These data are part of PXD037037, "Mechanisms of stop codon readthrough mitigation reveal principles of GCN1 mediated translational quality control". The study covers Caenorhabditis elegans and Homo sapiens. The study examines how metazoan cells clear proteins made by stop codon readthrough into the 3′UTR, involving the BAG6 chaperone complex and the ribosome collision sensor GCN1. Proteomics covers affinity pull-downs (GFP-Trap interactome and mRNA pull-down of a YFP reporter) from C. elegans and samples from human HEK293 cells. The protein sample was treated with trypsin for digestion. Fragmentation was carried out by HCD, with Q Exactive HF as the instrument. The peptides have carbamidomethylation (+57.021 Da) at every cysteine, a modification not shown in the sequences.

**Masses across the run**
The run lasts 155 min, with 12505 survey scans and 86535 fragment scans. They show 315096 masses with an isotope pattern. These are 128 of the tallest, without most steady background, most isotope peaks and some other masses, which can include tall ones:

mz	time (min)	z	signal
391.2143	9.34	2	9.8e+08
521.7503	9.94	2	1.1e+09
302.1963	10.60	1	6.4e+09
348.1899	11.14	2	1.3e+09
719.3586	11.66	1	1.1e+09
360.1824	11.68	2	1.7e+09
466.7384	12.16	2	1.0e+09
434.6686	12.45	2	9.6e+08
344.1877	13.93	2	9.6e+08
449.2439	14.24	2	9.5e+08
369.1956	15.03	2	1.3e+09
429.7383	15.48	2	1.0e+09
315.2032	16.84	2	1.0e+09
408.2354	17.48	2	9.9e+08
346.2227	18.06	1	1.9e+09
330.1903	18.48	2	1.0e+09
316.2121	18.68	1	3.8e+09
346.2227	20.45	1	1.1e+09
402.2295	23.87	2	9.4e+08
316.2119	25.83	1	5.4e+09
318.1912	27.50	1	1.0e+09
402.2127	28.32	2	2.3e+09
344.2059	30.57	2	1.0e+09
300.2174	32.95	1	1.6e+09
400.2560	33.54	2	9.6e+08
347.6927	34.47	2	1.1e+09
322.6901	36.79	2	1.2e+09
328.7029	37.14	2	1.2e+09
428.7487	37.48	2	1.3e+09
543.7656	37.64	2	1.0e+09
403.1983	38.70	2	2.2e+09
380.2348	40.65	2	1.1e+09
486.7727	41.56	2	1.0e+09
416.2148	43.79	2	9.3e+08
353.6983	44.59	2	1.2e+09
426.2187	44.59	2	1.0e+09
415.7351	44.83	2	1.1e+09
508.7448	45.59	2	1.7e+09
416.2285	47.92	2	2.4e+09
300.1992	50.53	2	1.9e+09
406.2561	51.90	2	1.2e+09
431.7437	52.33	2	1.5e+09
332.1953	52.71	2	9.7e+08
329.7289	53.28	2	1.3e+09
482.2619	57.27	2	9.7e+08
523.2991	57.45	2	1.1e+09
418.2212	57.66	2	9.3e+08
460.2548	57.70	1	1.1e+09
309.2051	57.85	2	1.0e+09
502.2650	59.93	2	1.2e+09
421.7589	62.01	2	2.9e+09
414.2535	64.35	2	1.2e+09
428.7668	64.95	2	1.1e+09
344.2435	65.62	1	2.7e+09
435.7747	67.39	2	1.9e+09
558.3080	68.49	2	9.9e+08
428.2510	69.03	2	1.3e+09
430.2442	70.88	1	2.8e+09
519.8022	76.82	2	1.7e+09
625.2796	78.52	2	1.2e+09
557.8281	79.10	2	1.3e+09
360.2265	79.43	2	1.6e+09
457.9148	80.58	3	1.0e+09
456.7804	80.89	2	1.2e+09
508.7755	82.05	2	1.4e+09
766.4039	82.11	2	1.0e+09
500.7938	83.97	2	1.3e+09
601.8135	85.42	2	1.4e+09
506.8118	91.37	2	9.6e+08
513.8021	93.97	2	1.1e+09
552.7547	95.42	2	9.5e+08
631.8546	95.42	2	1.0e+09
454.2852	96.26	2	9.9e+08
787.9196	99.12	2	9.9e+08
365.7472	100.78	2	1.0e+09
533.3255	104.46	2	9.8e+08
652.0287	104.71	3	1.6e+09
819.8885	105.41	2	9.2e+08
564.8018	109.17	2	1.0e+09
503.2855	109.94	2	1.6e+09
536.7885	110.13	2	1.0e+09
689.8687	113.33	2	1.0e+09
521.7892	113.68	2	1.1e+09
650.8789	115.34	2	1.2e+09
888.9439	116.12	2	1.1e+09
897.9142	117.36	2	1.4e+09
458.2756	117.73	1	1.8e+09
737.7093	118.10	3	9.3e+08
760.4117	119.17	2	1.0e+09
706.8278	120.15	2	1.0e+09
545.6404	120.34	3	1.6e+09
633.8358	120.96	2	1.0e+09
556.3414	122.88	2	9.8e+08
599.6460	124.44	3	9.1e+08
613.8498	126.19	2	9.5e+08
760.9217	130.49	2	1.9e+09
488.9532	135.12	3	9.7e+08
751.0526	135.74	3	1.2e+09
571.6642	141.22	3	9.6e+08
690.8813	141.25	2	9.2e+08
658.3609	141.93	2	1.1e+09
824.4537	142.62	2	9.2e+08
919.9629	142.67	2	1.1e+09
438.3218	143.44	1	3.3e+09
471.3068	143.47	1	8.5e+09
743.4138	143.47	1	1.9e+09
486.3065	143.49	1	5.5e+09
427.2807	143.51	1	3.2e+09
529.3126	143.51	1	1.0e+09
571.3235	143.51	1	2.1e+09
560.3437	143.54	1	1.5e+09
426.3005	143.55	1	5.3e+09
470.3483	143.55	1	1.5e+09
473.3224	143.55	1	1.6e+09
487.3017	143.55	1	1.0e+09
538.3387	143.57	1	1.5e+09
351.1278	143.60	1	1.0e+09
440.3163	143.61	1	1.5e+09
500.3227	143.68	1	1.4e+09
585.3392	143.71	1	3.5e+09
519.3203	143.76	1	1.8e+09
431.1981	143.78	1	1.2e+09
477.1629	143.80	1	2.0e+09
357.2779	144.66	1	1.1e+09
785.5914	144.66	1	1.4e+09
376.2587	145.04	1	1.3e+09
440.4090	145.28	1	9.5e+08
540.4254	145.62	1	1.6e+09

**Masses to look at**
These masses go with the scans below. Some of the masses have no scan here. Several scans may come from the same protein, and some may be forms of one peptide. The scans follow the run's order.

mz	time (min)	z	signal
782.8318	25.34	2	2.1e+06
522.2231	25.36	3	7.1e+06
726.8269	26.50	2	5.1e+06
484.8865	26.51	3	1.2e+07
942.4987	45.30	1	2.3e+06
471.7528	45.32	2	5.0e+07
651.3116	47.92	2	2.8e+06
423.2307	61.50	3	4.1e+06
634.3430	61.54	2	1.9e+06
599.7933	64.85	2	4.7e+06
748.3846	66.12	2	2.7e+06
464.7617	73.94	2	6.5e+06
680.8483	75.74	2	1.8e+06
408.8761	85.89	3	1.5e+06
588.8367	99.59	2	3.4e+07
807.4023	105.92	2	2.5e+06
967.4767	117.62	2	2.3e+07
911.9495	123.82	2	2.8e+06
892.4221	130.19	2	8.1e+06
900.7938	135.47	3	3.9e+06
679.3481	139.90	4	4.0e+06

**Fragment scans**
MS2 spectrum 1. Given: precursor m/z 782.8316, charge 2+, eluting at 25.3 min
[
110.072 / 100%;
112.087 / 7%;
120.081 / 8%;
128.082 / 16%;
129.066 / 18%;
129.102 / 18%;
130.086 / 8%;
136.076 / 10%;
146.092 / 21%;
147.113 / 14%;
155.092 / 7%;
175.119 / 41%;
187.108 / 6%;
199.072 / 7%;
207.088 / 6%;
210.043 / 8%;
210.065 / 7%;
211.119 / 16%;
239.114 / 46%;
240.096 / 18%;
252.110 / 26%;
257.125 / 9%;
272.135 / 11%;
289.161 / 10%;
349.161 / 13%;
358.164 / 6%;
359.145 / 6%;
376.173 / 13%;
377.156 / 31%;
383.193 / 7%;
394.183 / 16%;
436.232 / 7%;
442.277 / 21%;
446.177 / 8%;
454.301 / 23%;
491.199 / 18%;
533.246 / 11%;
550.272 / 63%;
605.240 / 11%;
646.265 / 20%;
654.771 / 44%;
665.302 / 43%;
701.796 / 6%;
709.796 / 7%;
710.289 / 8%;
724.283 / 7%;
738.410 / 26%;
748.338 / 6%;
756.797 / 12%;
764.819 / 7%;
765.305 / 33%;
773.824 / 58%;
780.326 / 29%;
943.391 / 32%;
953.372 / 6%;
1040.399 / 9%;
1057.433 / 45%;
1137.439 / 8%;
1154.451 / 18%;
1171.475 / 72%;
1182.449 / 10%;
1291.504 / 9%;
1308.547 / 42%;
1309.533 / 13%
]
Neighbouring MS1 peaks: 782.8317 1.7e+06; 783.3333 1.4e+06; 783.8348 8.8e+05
Peak labels: 110.07 immonium H, 112.09 immonium R-NH3, 120.08 immonium F, 136.08 immonium Y, 175.12 y1, 239.11 b2-H2O, 240.10 b2-NH3, 252.11 internal HN, 257.13 b2, 272.14 y2-NH3, 289.16 y2, 376.17 b3-H2O, 377.16 b3-NH3, 394.18 b3, 436.23 y3, 491.20 b4-NH3, 533.25 y4-NH3, 550.27 y4, 605.24 b5-NH3, 646.27 y10-NH3++, 654.77 y10++, 665.30 y5, 709.80 y11-H2O++, 710.29 y11-NH3++, 773.82 prec-H2O++, 780.33 y6, 943.39 y7, 1040.40 y8-NH3, 1057.43 y8, 1154.45 y9-NH3, 1171.48 y9, 1291.50 y10-NH3, 1308.55 y10
Candidate: QQHNNYDDNFNR
Assignment confidence: 99%
Other possibilities: nothing close
From: Protein pat-12 (pat-12, Q95QA6)

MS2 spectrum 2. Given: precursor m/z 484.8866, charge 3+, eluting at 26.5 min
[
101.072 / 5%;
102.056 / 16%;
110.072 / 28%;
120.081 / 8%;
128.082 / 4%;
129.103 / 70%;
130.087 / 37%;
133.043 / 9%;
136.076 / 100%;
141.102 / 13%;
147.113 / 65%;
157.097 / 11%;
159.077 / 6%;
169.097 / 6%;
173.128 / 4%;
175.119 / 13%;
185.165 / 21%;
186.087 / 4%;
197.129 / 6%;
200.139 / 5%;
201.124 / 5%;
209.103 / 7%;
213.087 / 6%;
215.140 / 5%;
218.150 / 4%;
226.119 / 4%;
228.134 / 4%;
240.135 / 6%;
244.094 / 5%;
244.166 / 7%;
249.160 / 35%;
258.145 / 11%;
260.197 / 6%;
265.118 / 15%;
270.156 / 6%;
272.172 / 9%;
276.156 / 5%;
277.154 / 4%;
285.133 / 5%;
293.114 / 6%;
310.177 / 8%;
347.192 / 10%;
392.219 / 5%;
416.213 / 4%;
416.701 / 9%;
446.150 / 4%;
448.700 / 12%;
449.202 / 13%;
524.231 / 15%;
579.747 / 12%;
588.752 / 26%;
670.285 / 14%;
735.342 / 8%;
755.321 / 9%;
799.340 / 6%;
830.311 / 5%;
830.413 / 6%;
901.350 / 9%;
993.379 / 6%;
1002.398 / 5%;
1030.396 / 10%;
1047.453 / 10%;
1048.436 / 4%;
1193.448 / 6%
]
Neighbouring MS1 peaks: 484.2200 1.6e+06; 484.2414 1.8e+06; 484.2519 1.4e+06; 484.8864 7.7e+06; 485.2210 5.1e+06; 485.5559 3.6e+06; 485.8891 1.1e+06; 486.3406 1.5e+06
Peak labels: 102.06 immonium E, 129.10 y1-H2O, 130.09 y1-NH3, 133.04 immonium C(cam), 136.08 immonium Y, 147.11 y1, 249.16 a2, 258.15 y2-H2O, 265.12 internal YE-CO, 276.16 y2, 277.15 b2, 293.11 internal YE, 347.19 y3, 524.23 y9++, 579.75 y10-H2O++, 588.75 y10++, 670.29 y11++, 1047.45 y9
Candidate: LYEGCPRDDAEK
Assignment confidence: 99%
Other possibilities: nothing close
From: CUB_2 domain-containing protein (B0024.4, Q17420)

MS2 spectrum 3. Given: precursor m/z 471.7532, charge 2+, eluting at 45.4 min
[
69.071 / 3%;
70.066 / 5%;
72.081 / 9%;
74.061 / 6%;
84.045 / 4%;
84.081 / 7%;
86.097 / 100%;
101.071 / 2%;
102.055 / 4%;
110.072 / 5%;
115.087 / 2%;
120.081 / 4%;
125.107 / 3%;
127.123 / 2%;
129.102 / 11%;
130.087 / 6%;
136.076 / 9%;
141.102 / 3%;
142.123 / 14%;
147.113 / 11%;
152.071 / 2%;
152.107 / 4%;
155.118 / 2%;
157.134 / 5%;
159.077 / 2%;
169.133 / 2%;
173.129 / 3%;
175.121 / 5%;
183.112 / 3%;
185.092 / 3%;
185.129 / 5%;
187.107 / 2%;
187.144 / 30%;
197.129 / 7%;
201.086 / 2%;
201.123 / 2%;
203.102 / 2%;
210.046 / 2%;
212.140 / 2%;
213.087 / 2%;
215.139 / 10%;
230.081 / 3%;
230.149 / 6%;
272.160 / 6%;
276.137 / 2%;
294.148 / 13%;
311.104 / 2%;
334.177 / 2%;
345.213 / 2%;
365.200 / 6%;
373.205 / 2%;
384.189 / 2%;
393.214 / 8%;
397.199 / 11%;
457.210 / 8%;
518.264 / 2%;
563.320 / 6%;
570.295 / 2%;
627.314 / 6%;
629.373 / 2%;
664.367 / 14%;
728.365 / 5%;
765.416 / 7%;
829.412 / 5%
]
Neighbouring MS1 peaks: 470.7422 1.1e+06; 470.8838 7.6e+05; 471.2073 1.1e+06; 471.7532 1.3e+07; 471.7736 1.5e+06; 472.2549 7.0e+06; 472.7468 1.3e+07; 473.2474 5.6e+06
Peak labels: 74.06 immonium T, 84.08 immonium K-NH3, 86.10 immonium L/I, 129.10 y1-H2O, 130.09 y1-NH3, 136.08 immonium Y, 147.11 y1, 159.08 internal TG, 185.09 internal TT-H2O, 187.14 a2, 197.13 b2-H2O, 203.10 internal TT, 215.14 b2, 230.15 y2-CH4SO, 272.16 internal TGL, 276.14 y2-H2O, 294.15 y2, 311.10 internal YM[Oxidation], 334.18 internal GLY, 345.21 a4, 373.21 b4, 393.21 y3-CH4SO, 457.21 y3, 563.32 y5-CH4SO, 570.30 y4, 627.31 y5, 664.37 y6-CH4SO, 728.37 y6, 765.42 y7-CH4SO, 829.41 y7
Candidate: ITTGLYM[Oxidation]K
Assignment confidence: 99%
Other possibilities: nothing close
From: CUB_2 domain-containing protein (B0024.4, Q17420)

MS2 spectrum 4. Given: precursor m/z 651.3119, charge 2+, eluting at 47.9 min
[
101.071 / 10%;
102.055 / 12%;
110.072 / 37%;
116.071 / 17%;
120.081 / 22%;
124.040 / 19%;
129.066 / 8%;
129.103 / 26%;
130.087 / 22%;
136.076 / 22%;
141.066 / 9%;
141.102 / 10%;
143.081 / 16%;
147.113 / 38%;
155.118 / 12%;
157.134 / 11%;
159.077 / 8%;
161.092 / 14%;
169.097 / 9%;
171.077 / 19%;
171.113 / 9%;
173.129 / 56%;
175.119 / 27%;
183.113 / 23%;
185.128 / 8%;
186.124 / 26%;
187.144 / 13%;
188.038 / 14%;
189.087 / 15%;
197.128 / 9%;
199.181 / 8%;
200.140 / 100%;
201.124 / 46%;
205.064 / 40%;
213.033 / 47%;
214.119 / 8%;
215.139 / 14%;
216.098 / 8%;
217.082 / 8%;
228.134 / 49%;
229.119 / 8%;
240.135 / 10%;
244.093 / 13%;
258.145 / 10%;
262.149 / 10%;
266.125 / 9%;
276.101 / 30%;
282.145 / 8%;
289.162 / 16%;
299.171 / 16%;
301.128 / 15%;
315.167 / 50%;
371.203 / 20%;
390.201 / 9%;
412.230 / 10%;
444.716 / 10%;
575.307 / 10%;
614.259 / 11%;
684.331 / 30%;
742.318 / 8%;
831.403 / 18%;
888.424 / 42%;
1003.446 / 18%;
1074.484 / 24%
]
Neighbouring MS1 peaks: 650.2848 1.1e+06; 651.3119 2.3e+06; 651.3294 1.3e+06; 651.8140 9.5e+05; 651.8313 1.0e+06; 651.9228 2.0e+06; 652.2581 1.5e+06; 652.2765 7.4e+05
Peak labels: 102.06 immonium E, 110.07 immonium H, 120.08 immonium F, 129.10 y1-H2O, 130.09 y1-NH3, 147.11 y1, 200.14 a2, 228.13 b2, 244.09 internal AGD, 282.15 b3-NH3, 299.17 b3, 371.20 y3, 684.33 y6, 831.40 y7, 1003.45 y9, 1074.48 y10
Candidate: NLAGDFPSEHSK
Assignment confidence: 90%
Other possibilities: NLADGFPSEHSK [10%]
These differ by one swap of neighbours.
From: Protein pat-12 (pat-12, Q95QA6)

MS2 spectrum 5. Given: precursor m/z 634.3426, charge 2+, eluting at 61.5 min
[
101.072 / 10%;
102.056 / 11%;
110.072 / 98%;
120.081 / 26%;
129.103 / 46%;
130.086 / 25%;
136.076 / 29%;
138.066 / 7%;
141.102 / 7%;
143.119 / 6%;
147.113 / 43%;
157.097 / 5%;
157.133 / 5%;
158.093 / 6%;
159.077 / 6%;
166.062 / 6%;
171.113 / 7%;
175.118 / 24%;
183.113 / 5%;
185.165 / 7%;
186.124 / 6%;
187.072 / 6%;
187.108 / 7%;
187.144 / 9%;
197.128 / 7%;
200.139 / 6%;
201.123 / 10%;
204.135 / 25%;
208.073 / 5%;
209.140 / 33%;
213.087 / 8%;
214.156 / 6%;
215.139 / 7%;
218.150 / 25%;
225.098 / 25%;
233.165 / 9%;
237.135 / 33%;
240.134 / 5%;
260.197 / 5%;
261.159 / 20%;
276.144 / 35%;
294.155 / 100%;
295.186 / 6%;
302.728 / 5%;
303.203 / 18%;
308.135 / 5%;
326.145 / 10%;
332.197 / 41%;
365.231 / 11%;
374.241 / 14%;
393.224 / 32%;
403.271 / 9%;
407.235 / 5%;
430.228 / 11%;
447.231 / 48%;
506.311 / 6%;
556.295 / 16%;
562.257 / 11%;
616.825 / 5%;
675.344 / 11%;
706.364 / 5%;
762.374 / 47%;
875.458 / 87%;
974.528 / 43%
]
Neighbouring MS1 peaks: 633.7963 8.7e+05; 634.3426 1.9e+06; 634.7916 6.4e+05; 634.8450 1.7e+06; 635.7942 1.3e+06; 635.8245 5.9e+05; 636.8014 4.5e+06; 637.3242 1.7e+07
Peak labels: 110.07 immonium H, 129.10 a2, 157.10 b2, 158.09 y1-NH3, 159.08 internal GT, 175.12 y1, 183.11 internal LS-H2O, 201.12 internal LS, 209.14 internal VH-CO, 237.14 internal VH, 276.14 b3-H2O, 294.16 b3, 365.23 a4, 393.22 b4, 447.23 y5, 506.31 b5, 556.30 y11++, 562.26 y6, 675.34 y7, 762.37 y8, 875.46 y9, 974.53 y10
Candidate: GVHVLSIDGGGTR
Assignment confidence: 99%
Other possibilities: nothing close
From: PNPLA domain-containing protein (ipla-6, Q8MXR3)

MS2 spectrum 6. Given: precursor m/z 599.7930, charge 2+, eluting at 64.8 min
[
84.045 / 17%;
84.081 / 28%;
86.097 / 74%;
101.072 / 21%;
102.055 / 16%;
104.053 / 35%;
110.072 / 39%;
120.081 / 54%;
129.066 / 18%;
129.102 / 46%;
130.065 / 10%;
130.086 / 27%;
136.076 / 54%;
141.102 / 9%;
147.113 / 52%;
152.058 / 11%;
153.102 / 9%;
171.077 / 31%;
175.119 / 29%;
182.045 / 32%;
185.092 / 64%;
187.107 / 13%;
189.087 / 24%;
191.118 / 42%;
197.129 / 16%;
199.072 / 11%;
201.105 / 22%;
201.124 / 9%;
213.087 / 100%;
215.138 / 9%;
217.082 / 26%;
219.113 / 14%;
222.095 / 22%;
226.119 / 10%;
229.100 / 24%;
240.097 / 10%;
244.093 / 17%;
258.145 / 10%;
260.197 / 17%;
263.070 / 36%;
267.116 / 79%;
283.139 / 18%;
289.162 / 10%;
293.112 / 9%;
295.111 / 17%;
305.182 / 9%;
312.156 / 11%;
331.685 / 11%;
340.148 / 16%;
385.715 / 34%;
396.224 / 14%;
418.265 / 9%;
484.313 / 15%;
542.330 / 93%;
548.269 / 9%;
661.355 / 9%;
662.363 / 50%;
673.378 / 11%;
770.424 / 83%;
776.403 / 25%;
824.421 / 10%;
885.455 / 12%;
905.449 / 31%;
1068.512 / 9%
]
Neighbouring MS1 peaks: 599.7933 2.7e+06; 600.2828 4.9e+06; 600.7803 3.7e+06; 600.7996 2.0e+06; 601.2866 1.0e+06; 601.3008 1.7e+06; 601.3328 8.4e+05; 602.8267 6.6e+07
Peak labels: 84.08 immonium K-NH3, 86.10 immonium L/I, 104.05 immonium M, 129.10 y1-H2O, 130.09 y1-NH3, 147.11 y1, 189.09 a2, 199.07 b2-H2O, 217.08 b2, 260.20 y2, 283.14 internal PAN, 385.72 y7++, 396.22 internal PANI, 542.33 y5, 770.42 y7, 885.46 y8
Candidate: TDPDPMPANIK
Assignment confidence: 99%
Other possibilities: nothing close
From: Protein pat-12 (pat-12, Q95QA6)

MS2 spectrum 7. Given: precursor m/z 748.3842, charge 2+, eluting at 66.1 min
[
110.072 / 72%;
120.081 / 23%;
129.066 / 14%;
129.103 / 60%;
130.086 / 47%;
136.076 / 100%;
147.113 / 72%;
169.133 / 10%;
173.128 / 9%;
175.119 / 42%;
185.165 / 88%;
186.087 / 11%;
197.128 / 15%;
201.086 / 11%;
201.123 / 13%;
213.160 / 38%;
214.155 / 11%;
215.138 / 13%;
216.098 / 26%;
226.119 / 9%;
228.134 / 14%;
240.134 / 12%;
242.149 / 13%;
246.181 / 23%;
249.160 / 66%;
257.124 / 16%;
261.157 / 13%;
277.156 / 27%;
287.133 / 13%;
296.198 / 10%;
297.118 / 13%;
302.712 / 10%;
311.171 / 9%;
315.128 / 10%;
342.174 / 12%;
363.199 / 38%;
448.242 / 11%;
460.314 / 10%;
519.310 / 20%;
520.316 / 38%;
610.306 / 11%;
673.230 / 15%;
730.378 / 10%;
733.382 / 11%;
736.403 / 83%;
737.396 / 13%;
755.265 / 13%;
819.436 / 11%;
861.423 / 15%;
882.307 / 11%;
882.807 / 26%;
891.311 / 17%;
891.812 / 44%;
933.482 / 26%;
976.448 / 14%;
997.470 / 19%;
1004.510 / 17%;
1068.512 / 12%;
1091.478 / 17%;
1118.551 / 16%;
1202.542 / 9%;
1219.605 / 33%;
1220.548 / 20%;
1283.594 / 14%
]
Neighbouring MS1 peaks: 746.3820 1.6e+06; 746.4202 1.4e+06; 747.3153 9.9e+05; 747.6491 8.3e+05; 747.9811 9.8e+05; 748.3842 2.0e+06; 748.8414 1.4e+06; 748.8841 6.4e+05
Peak labels: 136.08 immonium Y, 175.12 y1, 185.17 a2, 213.16 b2, 287.13 internal TNA, 296.20 b3-H2O, 363.20 y3, 736.40 y6, 819.44 y7-CH4SO, 933.48 y8-CH4SO, 997.47 y8, 1004.51 y9-CH4SO, 1068.51 y9, 1118.55 y10-CH4SO, 1219.61 y11-CH4SO, 1283.59 y11
Candidate: VITNANM[Oxidation]PYISTR
Assignment confidence: 99%
Other possibilities: nothing close
From: Protein pat-12 (pat-12, Q95QA6)

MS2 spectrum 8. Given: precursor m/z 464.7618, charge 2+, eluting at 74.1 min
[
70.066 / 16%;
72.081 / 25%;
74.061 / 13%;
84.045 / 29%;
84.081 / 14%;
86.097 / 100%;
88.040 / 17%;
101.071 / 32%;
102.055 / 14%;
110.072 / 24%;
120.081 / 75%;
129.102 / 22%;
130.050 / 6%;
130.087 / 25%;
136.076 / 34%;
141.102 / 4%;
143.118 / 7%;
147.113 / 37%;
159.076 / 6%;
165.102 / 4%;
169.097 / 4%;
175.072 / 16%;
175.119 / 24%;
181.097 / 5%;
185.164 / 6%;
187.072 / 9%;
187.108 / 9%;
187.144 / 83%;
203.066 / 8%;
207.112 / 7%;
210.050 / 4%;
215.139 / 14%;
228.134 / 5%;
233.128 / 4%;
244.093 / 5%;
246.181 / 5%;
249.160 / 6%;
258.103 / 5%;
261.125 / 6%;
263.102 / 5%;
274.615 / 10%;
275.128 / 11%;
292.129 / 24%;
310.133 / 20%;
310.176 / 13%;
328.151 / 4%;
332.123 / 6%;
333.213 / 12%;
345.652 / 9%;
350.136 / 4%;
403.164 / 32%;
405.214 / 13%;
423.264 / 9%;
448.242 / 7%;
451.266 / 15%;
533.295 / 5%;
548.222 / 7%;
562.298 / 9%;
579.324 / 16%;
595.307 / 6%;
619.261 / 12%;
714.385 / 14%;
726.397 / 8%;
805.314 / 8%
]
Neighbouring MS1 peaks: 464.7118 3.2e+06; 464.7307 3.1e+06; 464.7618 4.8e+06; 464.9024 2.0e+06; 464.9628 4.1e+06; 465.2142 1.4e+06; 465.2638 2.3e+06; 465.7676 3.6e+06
Peak labels: 74.06 a1, 84.05 immonium Q-NH3, 84.08 immonium K-NH3, 86.10 immonium L/I, 101.07 immonium Q, 129.10 y1-H2O, 130.09 y1-NH3, 136.08 immonium Y, 147.11 y1, 187.14 a2, 215.14 b2, 310.18 y2, 405.21 internal LYQ, 423.26 y3, 714.39 y5
Candidate: TLYQLYK
Assignment confidence: 90%
Other possibilities: nothing close
From: Carrier protein (C2) (CELE_T09F3.2, G5EEG6)
Probable co-eluting peptide: HHASDAADAAQDAFDSVK, 4+, precursor 464.71. Ions: 246.18 y2, 333.21 y3, 448.24 y4, 548.22 b5, 595.31 y5, 619.26 b6

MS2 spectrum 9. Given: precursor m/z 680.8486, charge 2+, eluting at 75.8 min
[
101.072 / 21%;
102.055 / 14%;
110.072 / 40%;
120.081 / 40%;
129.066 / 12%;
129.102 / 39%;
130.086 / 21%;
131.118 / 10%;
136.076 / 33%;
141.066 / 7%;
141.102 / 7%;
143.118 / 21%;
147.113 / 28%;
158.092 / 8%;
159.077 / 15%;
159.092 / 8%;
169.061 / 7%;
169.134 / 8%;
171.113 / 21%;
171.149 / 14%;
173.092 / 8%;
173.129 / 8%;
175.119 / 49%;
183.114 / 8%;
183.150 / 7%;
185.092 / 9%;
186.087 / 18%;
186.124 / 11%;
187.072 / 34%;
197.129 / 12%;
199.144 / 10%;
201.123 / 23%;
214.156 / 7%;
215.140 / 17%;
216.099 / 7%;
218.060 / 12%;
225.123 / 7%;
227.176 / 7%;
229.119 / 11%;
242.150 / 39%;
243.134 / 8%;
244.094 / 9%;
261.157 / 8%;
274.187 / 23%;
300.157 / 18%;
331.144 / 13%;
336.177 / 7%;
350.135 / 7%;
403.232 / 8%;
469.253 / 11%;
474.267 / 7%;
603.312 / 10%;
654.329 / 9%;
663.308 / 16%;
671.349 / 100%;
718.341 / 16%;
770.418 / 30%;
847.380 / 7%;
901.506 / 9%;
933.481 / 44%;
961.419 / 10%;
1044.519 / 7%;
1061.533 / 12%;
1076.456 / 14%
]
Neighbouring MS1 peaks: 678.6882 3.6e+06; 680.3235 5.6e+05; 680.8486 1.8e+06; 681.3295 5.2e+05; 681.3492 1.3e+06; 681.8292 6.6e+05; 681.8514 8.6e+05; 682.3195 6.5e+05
Peak labels: 101.07 immonium Q, 102.06 immonium E, 136.08 immonium Y, 158.09 y1-NH3, 159.08 a2, 169.06 b2-H2O, 175.12 y1, 187.07 b2, 274.19 y2, 300.16 b3, 336.18 y6++, 403.23 y3, 654.33 y6-NH3, 671.35 y6, 770.42 y7, 933.48 y8, 1044.52 y9-NH3, 1061.53 y9
Candidate: GELQYVPNGEVR
Assignment confidence: 99%
Other possibilities: nothing close
From: Protein pat-12 (pat-12, Q95QA6)

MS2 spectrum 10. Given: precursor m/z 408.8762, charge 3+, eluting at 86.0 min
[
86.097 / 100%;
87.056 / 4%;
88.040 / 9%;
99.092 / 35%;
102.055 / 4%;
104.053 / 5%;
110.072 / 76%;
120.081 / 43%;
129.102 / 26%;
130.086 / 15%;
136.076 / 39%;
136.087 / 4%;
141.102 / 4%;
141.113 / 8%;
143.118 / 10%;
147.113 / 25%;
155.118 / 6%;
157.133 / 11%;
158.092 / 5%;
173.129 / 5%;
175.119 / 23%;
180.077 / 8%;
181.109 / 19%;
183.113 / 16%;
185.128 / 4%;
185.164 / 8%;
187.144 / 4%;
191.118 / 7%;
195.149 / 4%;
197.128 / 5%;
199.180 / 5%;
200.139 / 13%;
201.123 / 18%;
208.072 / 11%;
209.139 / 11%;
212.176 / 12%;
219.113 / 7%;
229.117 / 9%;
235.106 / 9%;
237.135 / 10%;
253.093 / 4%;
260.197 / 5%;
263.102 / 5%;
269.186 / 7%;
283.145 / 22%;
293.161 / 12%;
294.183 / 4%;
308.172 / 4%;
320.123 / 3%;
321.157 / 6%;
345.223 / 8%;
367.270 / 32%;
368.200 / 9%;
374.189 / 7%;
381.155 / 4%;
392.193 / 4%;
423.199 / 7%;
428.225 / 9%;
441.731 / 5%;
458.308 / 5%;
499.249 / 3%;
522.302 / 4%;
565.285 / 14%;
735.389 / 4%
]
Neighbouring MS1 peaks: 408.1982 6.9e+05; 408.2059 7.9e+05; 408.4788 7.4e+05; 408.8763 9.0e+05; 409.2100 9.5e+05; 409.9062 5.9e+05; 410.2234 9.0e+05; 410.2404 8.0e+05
Peak labels: no ion series assigned
Candidate: not identified

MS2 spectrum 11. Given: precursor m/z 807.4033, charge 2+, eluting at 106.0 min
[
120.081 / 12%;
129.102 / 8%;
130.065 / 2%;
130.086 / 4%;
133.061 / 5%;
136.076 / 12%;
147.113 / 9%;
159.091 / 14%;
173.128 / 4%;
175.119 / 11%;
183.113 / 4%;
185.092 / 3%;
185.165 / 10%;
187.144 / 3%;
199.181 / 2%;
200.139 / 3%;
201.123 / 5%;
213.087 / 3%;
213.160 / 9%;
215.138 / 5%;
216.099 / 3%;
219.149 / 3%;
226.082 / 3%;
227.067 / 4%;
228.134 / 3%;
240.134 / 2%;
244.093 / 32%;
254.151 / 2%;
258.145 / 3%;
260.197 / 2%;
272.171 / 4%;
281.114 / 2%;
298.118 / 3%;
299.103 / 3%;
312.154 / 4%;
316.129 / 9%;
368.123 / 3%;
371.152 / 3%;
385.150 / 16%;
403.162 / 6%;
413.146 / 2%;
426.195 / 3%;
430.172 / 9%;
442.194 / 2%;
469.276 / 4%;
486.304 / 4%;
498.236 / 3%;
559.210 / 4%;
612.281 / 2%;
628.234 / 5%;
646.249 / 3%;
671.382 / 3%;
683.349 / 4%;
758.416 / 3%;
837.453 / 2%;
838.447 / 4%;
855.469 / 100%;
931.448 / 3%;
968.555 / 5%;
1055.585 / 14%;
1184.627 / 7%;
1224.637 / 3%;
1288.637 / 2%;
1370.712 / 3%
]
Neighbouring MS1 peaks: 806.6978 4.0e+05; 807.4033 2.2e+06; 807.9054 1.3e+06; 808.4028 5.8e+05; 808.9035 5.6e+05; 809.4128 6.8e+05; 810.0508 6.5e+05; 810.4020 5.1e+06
Peak labels: 159.09 immonium W, 173.13 internal SI-CO, 175.12 y1, 183.11 internal SI-H2O, 185.09 internal PS, 187.14 internal LT-CO, 201.12 internal SI, 215.14 internal LT, 216.10 a2, 226.08 b2-H2O, 227.07 b2-NH3, 244.09 b2, 298.12 internal WE-H2O, 316.13 internal WE, 385.15 internal WES-H2O, 403.16 internal WES, 413.15 b3-NH3, 430.17 b3, 469.28 y4-NH3, 486.30 y4, 559.21 b4, 628.23 b5-H2O, 646.25 b5, 671.38 y7, 758.42 y8, 837.45 y9-H2O, 838.45 y9-NH3, 855.47 y9, 968.56 y10, 1055.59 y11, 1184.63 y12, 1370.71 y13
Candidate: DQWESIPSGGAPLTR
Assignment confidence: 99%
Other possibilities: nothing close
From: Mesocentin (dig-1, Q09165)

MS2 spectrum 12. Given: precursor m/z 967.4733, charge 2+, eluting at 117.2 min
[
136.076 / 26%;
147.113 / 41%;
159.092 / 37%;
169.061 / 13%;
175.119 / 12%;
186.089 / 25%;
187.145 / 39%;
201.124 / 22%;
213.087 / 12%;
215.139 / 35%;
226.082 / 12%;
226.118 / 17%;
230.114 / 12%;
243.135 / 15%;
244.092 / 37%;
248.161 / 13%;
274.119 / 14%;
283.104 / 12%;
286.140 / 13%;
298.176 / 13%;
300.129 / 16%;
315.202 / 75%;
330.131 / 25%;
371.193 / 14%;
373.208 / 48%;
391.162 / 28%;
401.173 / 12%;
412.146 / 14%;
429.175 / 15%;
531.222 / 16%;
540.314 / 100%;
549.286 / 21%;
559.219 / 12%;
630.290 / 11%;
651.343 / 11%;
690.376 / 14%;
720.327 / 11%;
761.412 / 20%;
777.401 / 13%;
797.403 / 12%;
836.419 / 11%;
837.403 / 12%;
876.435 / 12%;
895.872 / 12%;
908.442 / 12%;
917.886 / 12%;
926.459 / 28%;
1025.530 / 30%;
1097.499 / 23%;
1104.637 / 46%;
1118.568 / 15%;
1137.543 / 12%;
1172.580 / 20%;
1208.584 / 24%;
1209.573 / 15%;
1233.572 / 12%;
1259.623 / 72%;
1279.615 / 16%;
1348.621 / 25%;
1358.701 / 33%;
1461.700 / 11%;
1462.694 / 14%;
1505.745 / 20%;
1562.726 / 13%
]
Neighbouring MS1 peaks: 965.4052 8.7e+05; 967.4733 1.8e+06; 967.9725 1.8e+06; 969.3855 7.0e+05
Peak labels: 147.11 y1, 169.06 b2-NH3, 186.09 b2, 201.12 y2-NH3, 226.08 internal NE-H2O, 226.12 internal PQ, 244.09 internal NE, 283.10 b3-NH3, 298.18 y3-NH3, 300.13 b3, 315.20 y3, 391.16 internal NEF, 412.15 b4-NH3, 429.18 b4, 540.31 y5, 559.22 b5-NH3, 651.34 y6-H2O, 797.40 y7, 908.44 y8-H2O, 926.46 y8, 1025.53 y9, 1137.54 b10, 1172.58 y10, 1259.62 y11, 1358.70 y12, 1505.75 y13
Candidate: GQNEFVSFVEQEPQPAK
Assignment confidence: 99%
Other possibilities: nothing close
From: Protein cab-1 (cab-1, Q93249)
Probable co-eluting peptide: LEQTLDDLEDSLEREK, 2+, precursor 966.98. Ions: 243.14 b2, 371.19 b3, 761.41 y6, 1118.57 y9, 1348.62 y11, 1461.70 y12

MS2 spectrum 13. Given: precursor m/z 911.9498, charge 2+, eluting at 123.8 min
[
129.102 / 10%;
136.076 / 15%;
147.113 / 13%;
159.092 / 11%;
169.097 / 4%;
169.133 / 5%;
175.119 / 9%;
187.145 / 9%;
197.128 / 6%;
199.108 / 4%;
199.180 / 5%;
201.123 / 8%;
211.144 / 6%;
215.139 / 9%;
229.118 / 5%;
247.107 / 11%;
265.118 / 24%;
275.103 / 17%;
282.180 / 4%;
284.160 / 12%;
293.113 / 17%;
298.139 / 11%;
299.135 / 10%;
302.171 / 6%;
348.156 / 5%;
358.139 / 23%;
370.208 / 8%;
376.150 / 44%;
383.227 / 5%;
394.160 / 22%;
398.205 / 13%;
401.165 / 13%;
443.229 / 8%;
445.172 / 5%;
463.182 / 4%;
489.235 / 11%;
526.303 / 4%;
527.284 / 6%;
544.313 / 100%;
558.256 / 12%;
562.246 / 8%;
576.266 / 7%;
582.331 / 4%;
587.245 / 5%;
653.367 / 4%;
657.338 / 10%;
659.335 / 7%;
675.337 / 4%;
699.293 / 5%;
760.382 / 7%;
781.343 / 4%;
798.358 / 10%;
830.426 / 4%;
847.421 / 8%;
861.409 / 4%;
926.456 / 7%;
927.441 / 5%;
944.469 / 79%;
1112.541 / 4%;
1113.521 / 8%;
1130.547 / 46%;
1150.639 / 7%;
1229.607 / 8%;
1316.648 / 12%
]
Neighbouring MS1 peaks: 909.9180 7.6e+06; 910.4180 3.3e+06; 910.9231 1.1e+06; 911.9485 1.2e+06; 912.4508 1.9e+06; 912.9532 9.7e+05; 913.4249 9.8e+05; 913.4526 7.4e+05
Peak labels: 129.10 y1-H2O, 136.08 immonium Y, 147.11 y1, 159.09 immonium W, 187.15 internal TI-CO, 197.13 internal TI-H2O, 201.12 internal IS, 215.14 internal TI, 265.12 a2, 275.10 b2-H2O, 284.16 internal TIS-H2O, 293.11 b2, 299.14 internal PSN, 302.17 internal TIS, 376.15 b3-H2O, 394.16 b3, 398.21 internal PSNV, 401.17 internal PSTD, 489.24 b4-H2O, 526.30 y5-H2O, 527.28 y5-NH3, 544.31 y5, 576.27 b5-H2O, 659.34 y6, 675.34 b6-H2O, 760.38 y7, 847.42 y8, 861.41 b7-H2O, 926.46 y9-H2O, 927.44 y9-NH3, 944.47 y9, 1112.54 y10-H2O, 1113.52 y10-NH3, 1130.55 y10, 1229.61 y11, 1316.65 y12
Candidate: EYTISVWPSTDPSNVK
Assignment confidence: 99%
Other possibilities: nothing close
From: Mesocentin (dig-1, Q09165)

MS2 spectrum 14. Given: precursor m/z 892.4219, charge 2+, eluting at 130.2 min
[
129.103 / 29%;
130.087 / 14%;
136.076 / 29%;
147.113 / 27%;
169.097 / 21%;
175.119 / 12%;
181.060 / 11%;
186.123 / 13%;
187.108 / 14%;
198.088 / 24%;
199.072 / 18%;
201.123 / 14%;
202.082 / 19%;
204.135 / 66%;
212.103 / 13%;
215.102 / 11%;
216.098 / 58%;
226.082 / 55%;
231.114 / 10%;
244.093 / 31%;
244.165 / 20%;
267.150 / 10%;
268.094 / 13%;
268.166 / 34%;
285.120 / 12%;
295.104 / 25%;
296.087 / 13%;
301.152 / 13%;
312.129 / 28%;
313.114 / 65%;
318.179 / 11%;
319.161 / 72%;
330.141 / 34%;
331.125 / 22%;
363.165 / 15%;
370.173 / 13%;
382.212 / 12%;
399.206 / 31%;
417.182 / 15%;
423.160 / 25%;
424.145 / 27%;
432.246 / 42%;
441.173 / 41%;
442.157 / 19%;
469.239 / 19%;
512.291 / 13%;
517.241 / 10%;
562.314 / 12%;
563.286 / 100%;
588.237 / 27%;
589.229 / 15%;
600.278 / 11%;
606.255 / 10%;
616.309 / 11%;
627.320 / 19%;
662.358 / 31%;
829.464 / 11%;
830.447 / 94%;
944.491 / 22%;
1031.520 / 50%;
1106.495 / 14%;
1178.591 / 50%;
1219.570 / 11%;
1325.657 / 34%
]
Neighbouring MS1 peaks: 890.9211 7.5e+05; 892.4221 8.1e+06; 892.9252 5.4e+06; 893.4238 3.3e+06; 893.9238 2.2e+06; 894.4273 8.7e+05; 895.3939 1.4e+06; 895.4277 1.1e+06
Peak labels: 129.10 y1-H2O, 130.09 y1-NH3, 147.11 y1, 169.10 internal PA, 186.12 y2-H2O, 187.11 y2-NH3, 202.08 internal NS, 204.14 y2, 212.10 internal NP, 216.10 a2, 226.08 b2-H2O, 231.11 internal VM, 244.09 b2, 268.17 internal PAV, 301.15 y3-H2O, 312.13 internal NSQ-H2O, 313.11 b3-H2O, 319.16 y3, 330.14 internal NSQ, 331.13 b3, 363.17 internal SQF, 370.17 internal SNPA, 382.21 internal NPAV, 399.21 internal PAVM, 417.18 internal MIN[Deamidated]G, 432.25 y4, 441.17 b4-H2O, 442.16 b4-NH3, 512.29 internal PAVMI, 563.29 y5, 588.24 b5-H2O, 589.23 b5-NH3, 606.26 b5, 627.32 internal PAVMIN[Deamidated], 662.36 y6, 830.45 y8, 944.49 y9, 1031.52 y10, 1178.59 y11, 1325.66 y12
Candidate: ENSQFFSNPAVMIN[Deamidated]GK
Assignment confidence: 99%
Other possibilities: nothing close
From: CUB_2 domain-containing protein (B0024.4, Q17420)

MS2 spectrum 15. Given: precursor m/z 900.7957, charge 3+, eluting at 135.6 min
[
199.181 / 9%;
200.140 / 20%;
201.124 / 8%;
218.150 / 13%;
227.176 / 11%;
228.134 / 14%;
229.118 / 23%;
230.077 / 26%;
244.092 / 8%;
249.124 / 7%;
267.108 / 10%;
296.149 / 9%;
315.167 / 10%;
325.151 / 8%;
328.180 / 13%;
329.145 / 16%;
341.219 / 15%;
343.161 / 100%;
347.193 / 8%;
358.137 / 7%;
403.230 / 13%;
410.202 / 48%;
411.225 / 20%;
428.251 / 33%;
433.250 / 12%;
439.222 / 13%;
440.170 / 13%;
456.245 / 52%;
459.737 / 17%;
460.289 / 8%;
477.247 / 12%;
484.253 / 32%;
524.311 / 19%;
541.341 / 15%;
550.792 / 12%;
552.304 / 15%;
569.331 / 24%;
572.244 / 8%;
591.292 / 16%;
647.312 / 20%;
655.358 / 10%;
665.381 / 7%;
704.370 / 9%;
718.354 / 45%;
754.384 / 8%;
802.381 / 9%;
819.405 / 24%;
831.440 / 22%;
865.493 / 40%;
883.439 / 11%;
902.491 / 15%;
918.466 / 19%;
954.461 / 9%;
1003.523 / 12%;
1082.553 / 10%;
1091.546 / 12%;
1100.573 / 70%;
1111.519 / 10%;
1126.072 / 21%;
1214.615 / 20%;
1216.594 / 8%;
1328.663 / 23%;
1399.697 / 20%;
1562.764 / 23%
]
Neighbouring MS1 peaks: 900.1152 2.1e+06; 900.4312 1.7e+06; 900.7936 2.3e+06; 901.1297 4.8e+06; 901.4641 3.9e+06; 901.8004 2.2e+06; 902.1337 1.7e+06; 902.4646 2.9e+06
Peak labels: 199.18 internal LL-CO, 200.14 y2-H2O, 201.12 a2, 218.15 y2, 227.18 internal LL, 228.13 internal NL, 229.12 b2, 230.08 internal DN, 244.09 internal QD, 267.11 internal HE, 315.17 a3, 325.15 b3-H2O, 329.15 internal DGGV, 341.22 internal NLL, 343.16 b3, 347.19 y3, 358.14 internal QDGG, 428.25 a4, 439.22 b4-NH3, 456.25 b4, 484.25 y4, 550.79 y10++, 552.30 b5-NH3, 569.33 b5, 647.31 y5, 665.38 b6-NH3, 718.35 y6, 831.44 y7, 1003.52 y9, 1082.55 y10-H2O, 1100.57 y10, 1214.62 y11, 1328.66 y12, 1399.70 y13, 1562.76 y14
Candidate: LDNLLLQDGGVYANNPTAIAYHEAK
Assignment confidence: 99%
Other possibilities: nothing close
From: PNPLA domain-containing protein (ipla-6, Q8MXR3)

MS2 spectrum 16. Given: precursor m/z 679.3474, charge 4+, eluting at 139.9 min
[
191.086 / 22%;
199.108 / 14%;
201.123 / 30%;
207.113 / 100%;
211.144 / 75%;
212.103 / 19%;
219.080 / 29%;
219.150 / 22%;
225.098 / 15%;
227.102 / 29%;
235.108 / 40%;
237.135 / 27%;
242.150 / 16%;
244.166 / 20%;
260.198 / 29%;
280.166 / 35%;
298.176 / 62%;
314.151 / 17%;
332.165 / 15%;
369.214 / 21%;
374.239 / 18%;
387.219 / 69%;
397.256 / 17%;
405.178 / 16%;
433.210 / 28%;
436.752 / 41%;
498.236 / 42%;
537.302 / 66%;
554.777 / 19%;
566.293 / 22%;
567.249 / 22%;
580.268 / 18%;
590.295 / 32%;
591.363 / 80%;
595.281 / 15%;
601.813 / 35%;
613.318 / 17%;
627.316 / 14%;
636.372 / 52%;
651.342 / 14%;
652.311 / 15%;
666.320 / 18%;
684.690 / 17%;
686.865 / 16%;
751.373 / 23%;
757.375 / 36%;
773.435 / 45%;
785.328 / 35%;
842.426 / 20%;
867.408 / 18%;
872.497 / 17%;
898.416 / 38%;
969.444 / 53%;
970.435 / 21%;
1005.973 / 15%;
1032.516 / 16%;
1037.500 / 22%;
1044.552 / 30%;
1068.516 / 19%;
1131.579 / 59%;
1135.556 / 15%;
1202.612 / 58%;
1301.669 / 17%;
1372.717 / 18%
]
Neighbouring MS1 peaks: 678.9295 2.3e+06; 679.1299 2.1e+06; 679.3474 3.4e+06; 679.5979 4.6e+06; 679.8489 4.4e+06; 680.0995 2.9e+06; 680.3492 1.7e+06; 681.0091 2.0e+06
Peak labels: 191.09 internal SM-CO, 201.12 internal IS, 207.11 a2, 211.14 internal PI, 219.08 internal SM, 225.10 internal SH, 235.11 b2, 237.14 internal VH, 242.15 internal QL, 260.20 y2, 280.17 internal SPI-H2O, 298.18 internal SPI, 314.15 b3-H2O, 332.17 b3, 374.24 y3, 387.22 y6++, 436.75 y7++, 537.30 y4, 566.29 y10++, 601.81 y11++, 613.32 y17+++, 636.37 y5, 651.34 y12++, 684.69 y19+++, 686.87 y13++, 757.38 y21+++, 773.44 y6, 872.50 y7, 1044.55 y9, 1131.58 y10, 1135.56 y21++, 1202.61 y11, 1301.67 y12, 1372.72 y13
Candidate: FSPISMVDSHQLAVASGDVHVYNIK
Assignment confidence: 99%
Other possibilities: nothing close
From: Nucleoporin SEH1 (npp-18, O45933)

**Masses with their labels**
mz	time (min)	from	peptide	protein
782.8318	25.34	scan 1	QQHNNYDDNFNR	pat-12
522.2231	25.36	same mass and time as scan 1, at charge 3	QQHNNYDDNFNR	pat-12
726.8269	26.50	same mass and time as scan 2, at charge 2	LYEGCPRDDAEK	CUB_2 domain-containing protein (Q17420)
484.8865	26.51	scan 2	LYEGCPRDDAEK	CUB_2 domain-containing protein (Q17420)
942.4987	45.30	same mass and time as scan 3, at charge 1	ITTGLYM[Oxidation]K	CUB_2 domain-containing protein (Q17420)
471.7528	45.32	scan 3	ITTGLYM[Oxidation]K	CUB_2 domain-containing protein (Q17420)
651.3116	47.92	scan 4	NLAGDFPSEHSK	pat-12
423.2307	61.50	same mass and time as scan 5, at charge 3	GVHVLSIDGGGTR	ipla-6
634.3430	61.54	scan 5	GVHVLSIDGGGTR	ipla-6
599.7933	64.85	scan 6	TDPDPMPANIK	pat-12
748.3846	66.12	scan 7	VITNANM[Oxidation]PYISTR	pat-12
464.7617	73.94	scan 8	TLYQLYK	Carrier protein (C2) (G5EEG6)
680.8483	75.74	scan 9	GELQYVPNGEVR	pat-12
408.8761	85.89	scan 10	unknown	-
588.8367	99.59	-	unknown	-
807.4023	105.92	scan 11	DQWESIPSGGAPLTR	dig-1
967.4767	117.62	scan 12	GQNEFVSFVEQEPQPAK	cab-1
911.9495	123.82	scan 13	EYTISVWPSTDPSNVK	dig-1
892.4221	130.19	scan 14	ENSQFFSNPAVMIN[Deamidated]GK	CUB_2 domain-containing protein (Q17420)
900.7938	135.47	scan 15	LDNLLLQDGGVYANNPTAIAYHEAK	ipla-6
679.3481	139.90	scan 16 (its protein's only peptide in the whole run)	FSPISMVDSHQLAVASGDVHVYNIK	npp-18 (rests on one peptide)

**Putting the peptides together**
- Scans 1, 4, 6, 7 and 9: 5 peptides of Protein pat-12 (pat-12, Q95QA6). These scans cover residues 96-108, 115-126, 253-263, 440-451 and 468-479 of its 663 residues.
- Scans 2, 3 and 14: 3 peptides of CUB_2 domain-containing protein (B0024.4, Q17420). These scans cover residues 177-204 and 249-256 of its 390 residues.
- Scans 5 and 15: 2 peptides of PNPLA domain-containing protein (ipla-6, Q8MXR3). These scans cover residues 206-218 and 385-409 of its 546 residues.
- Scans 11 and 13: 2 peptides of Mesocentin (dig-1, Q09165). These scans cover residues 1958-1972 and 2036-2051 of its 13100 residues.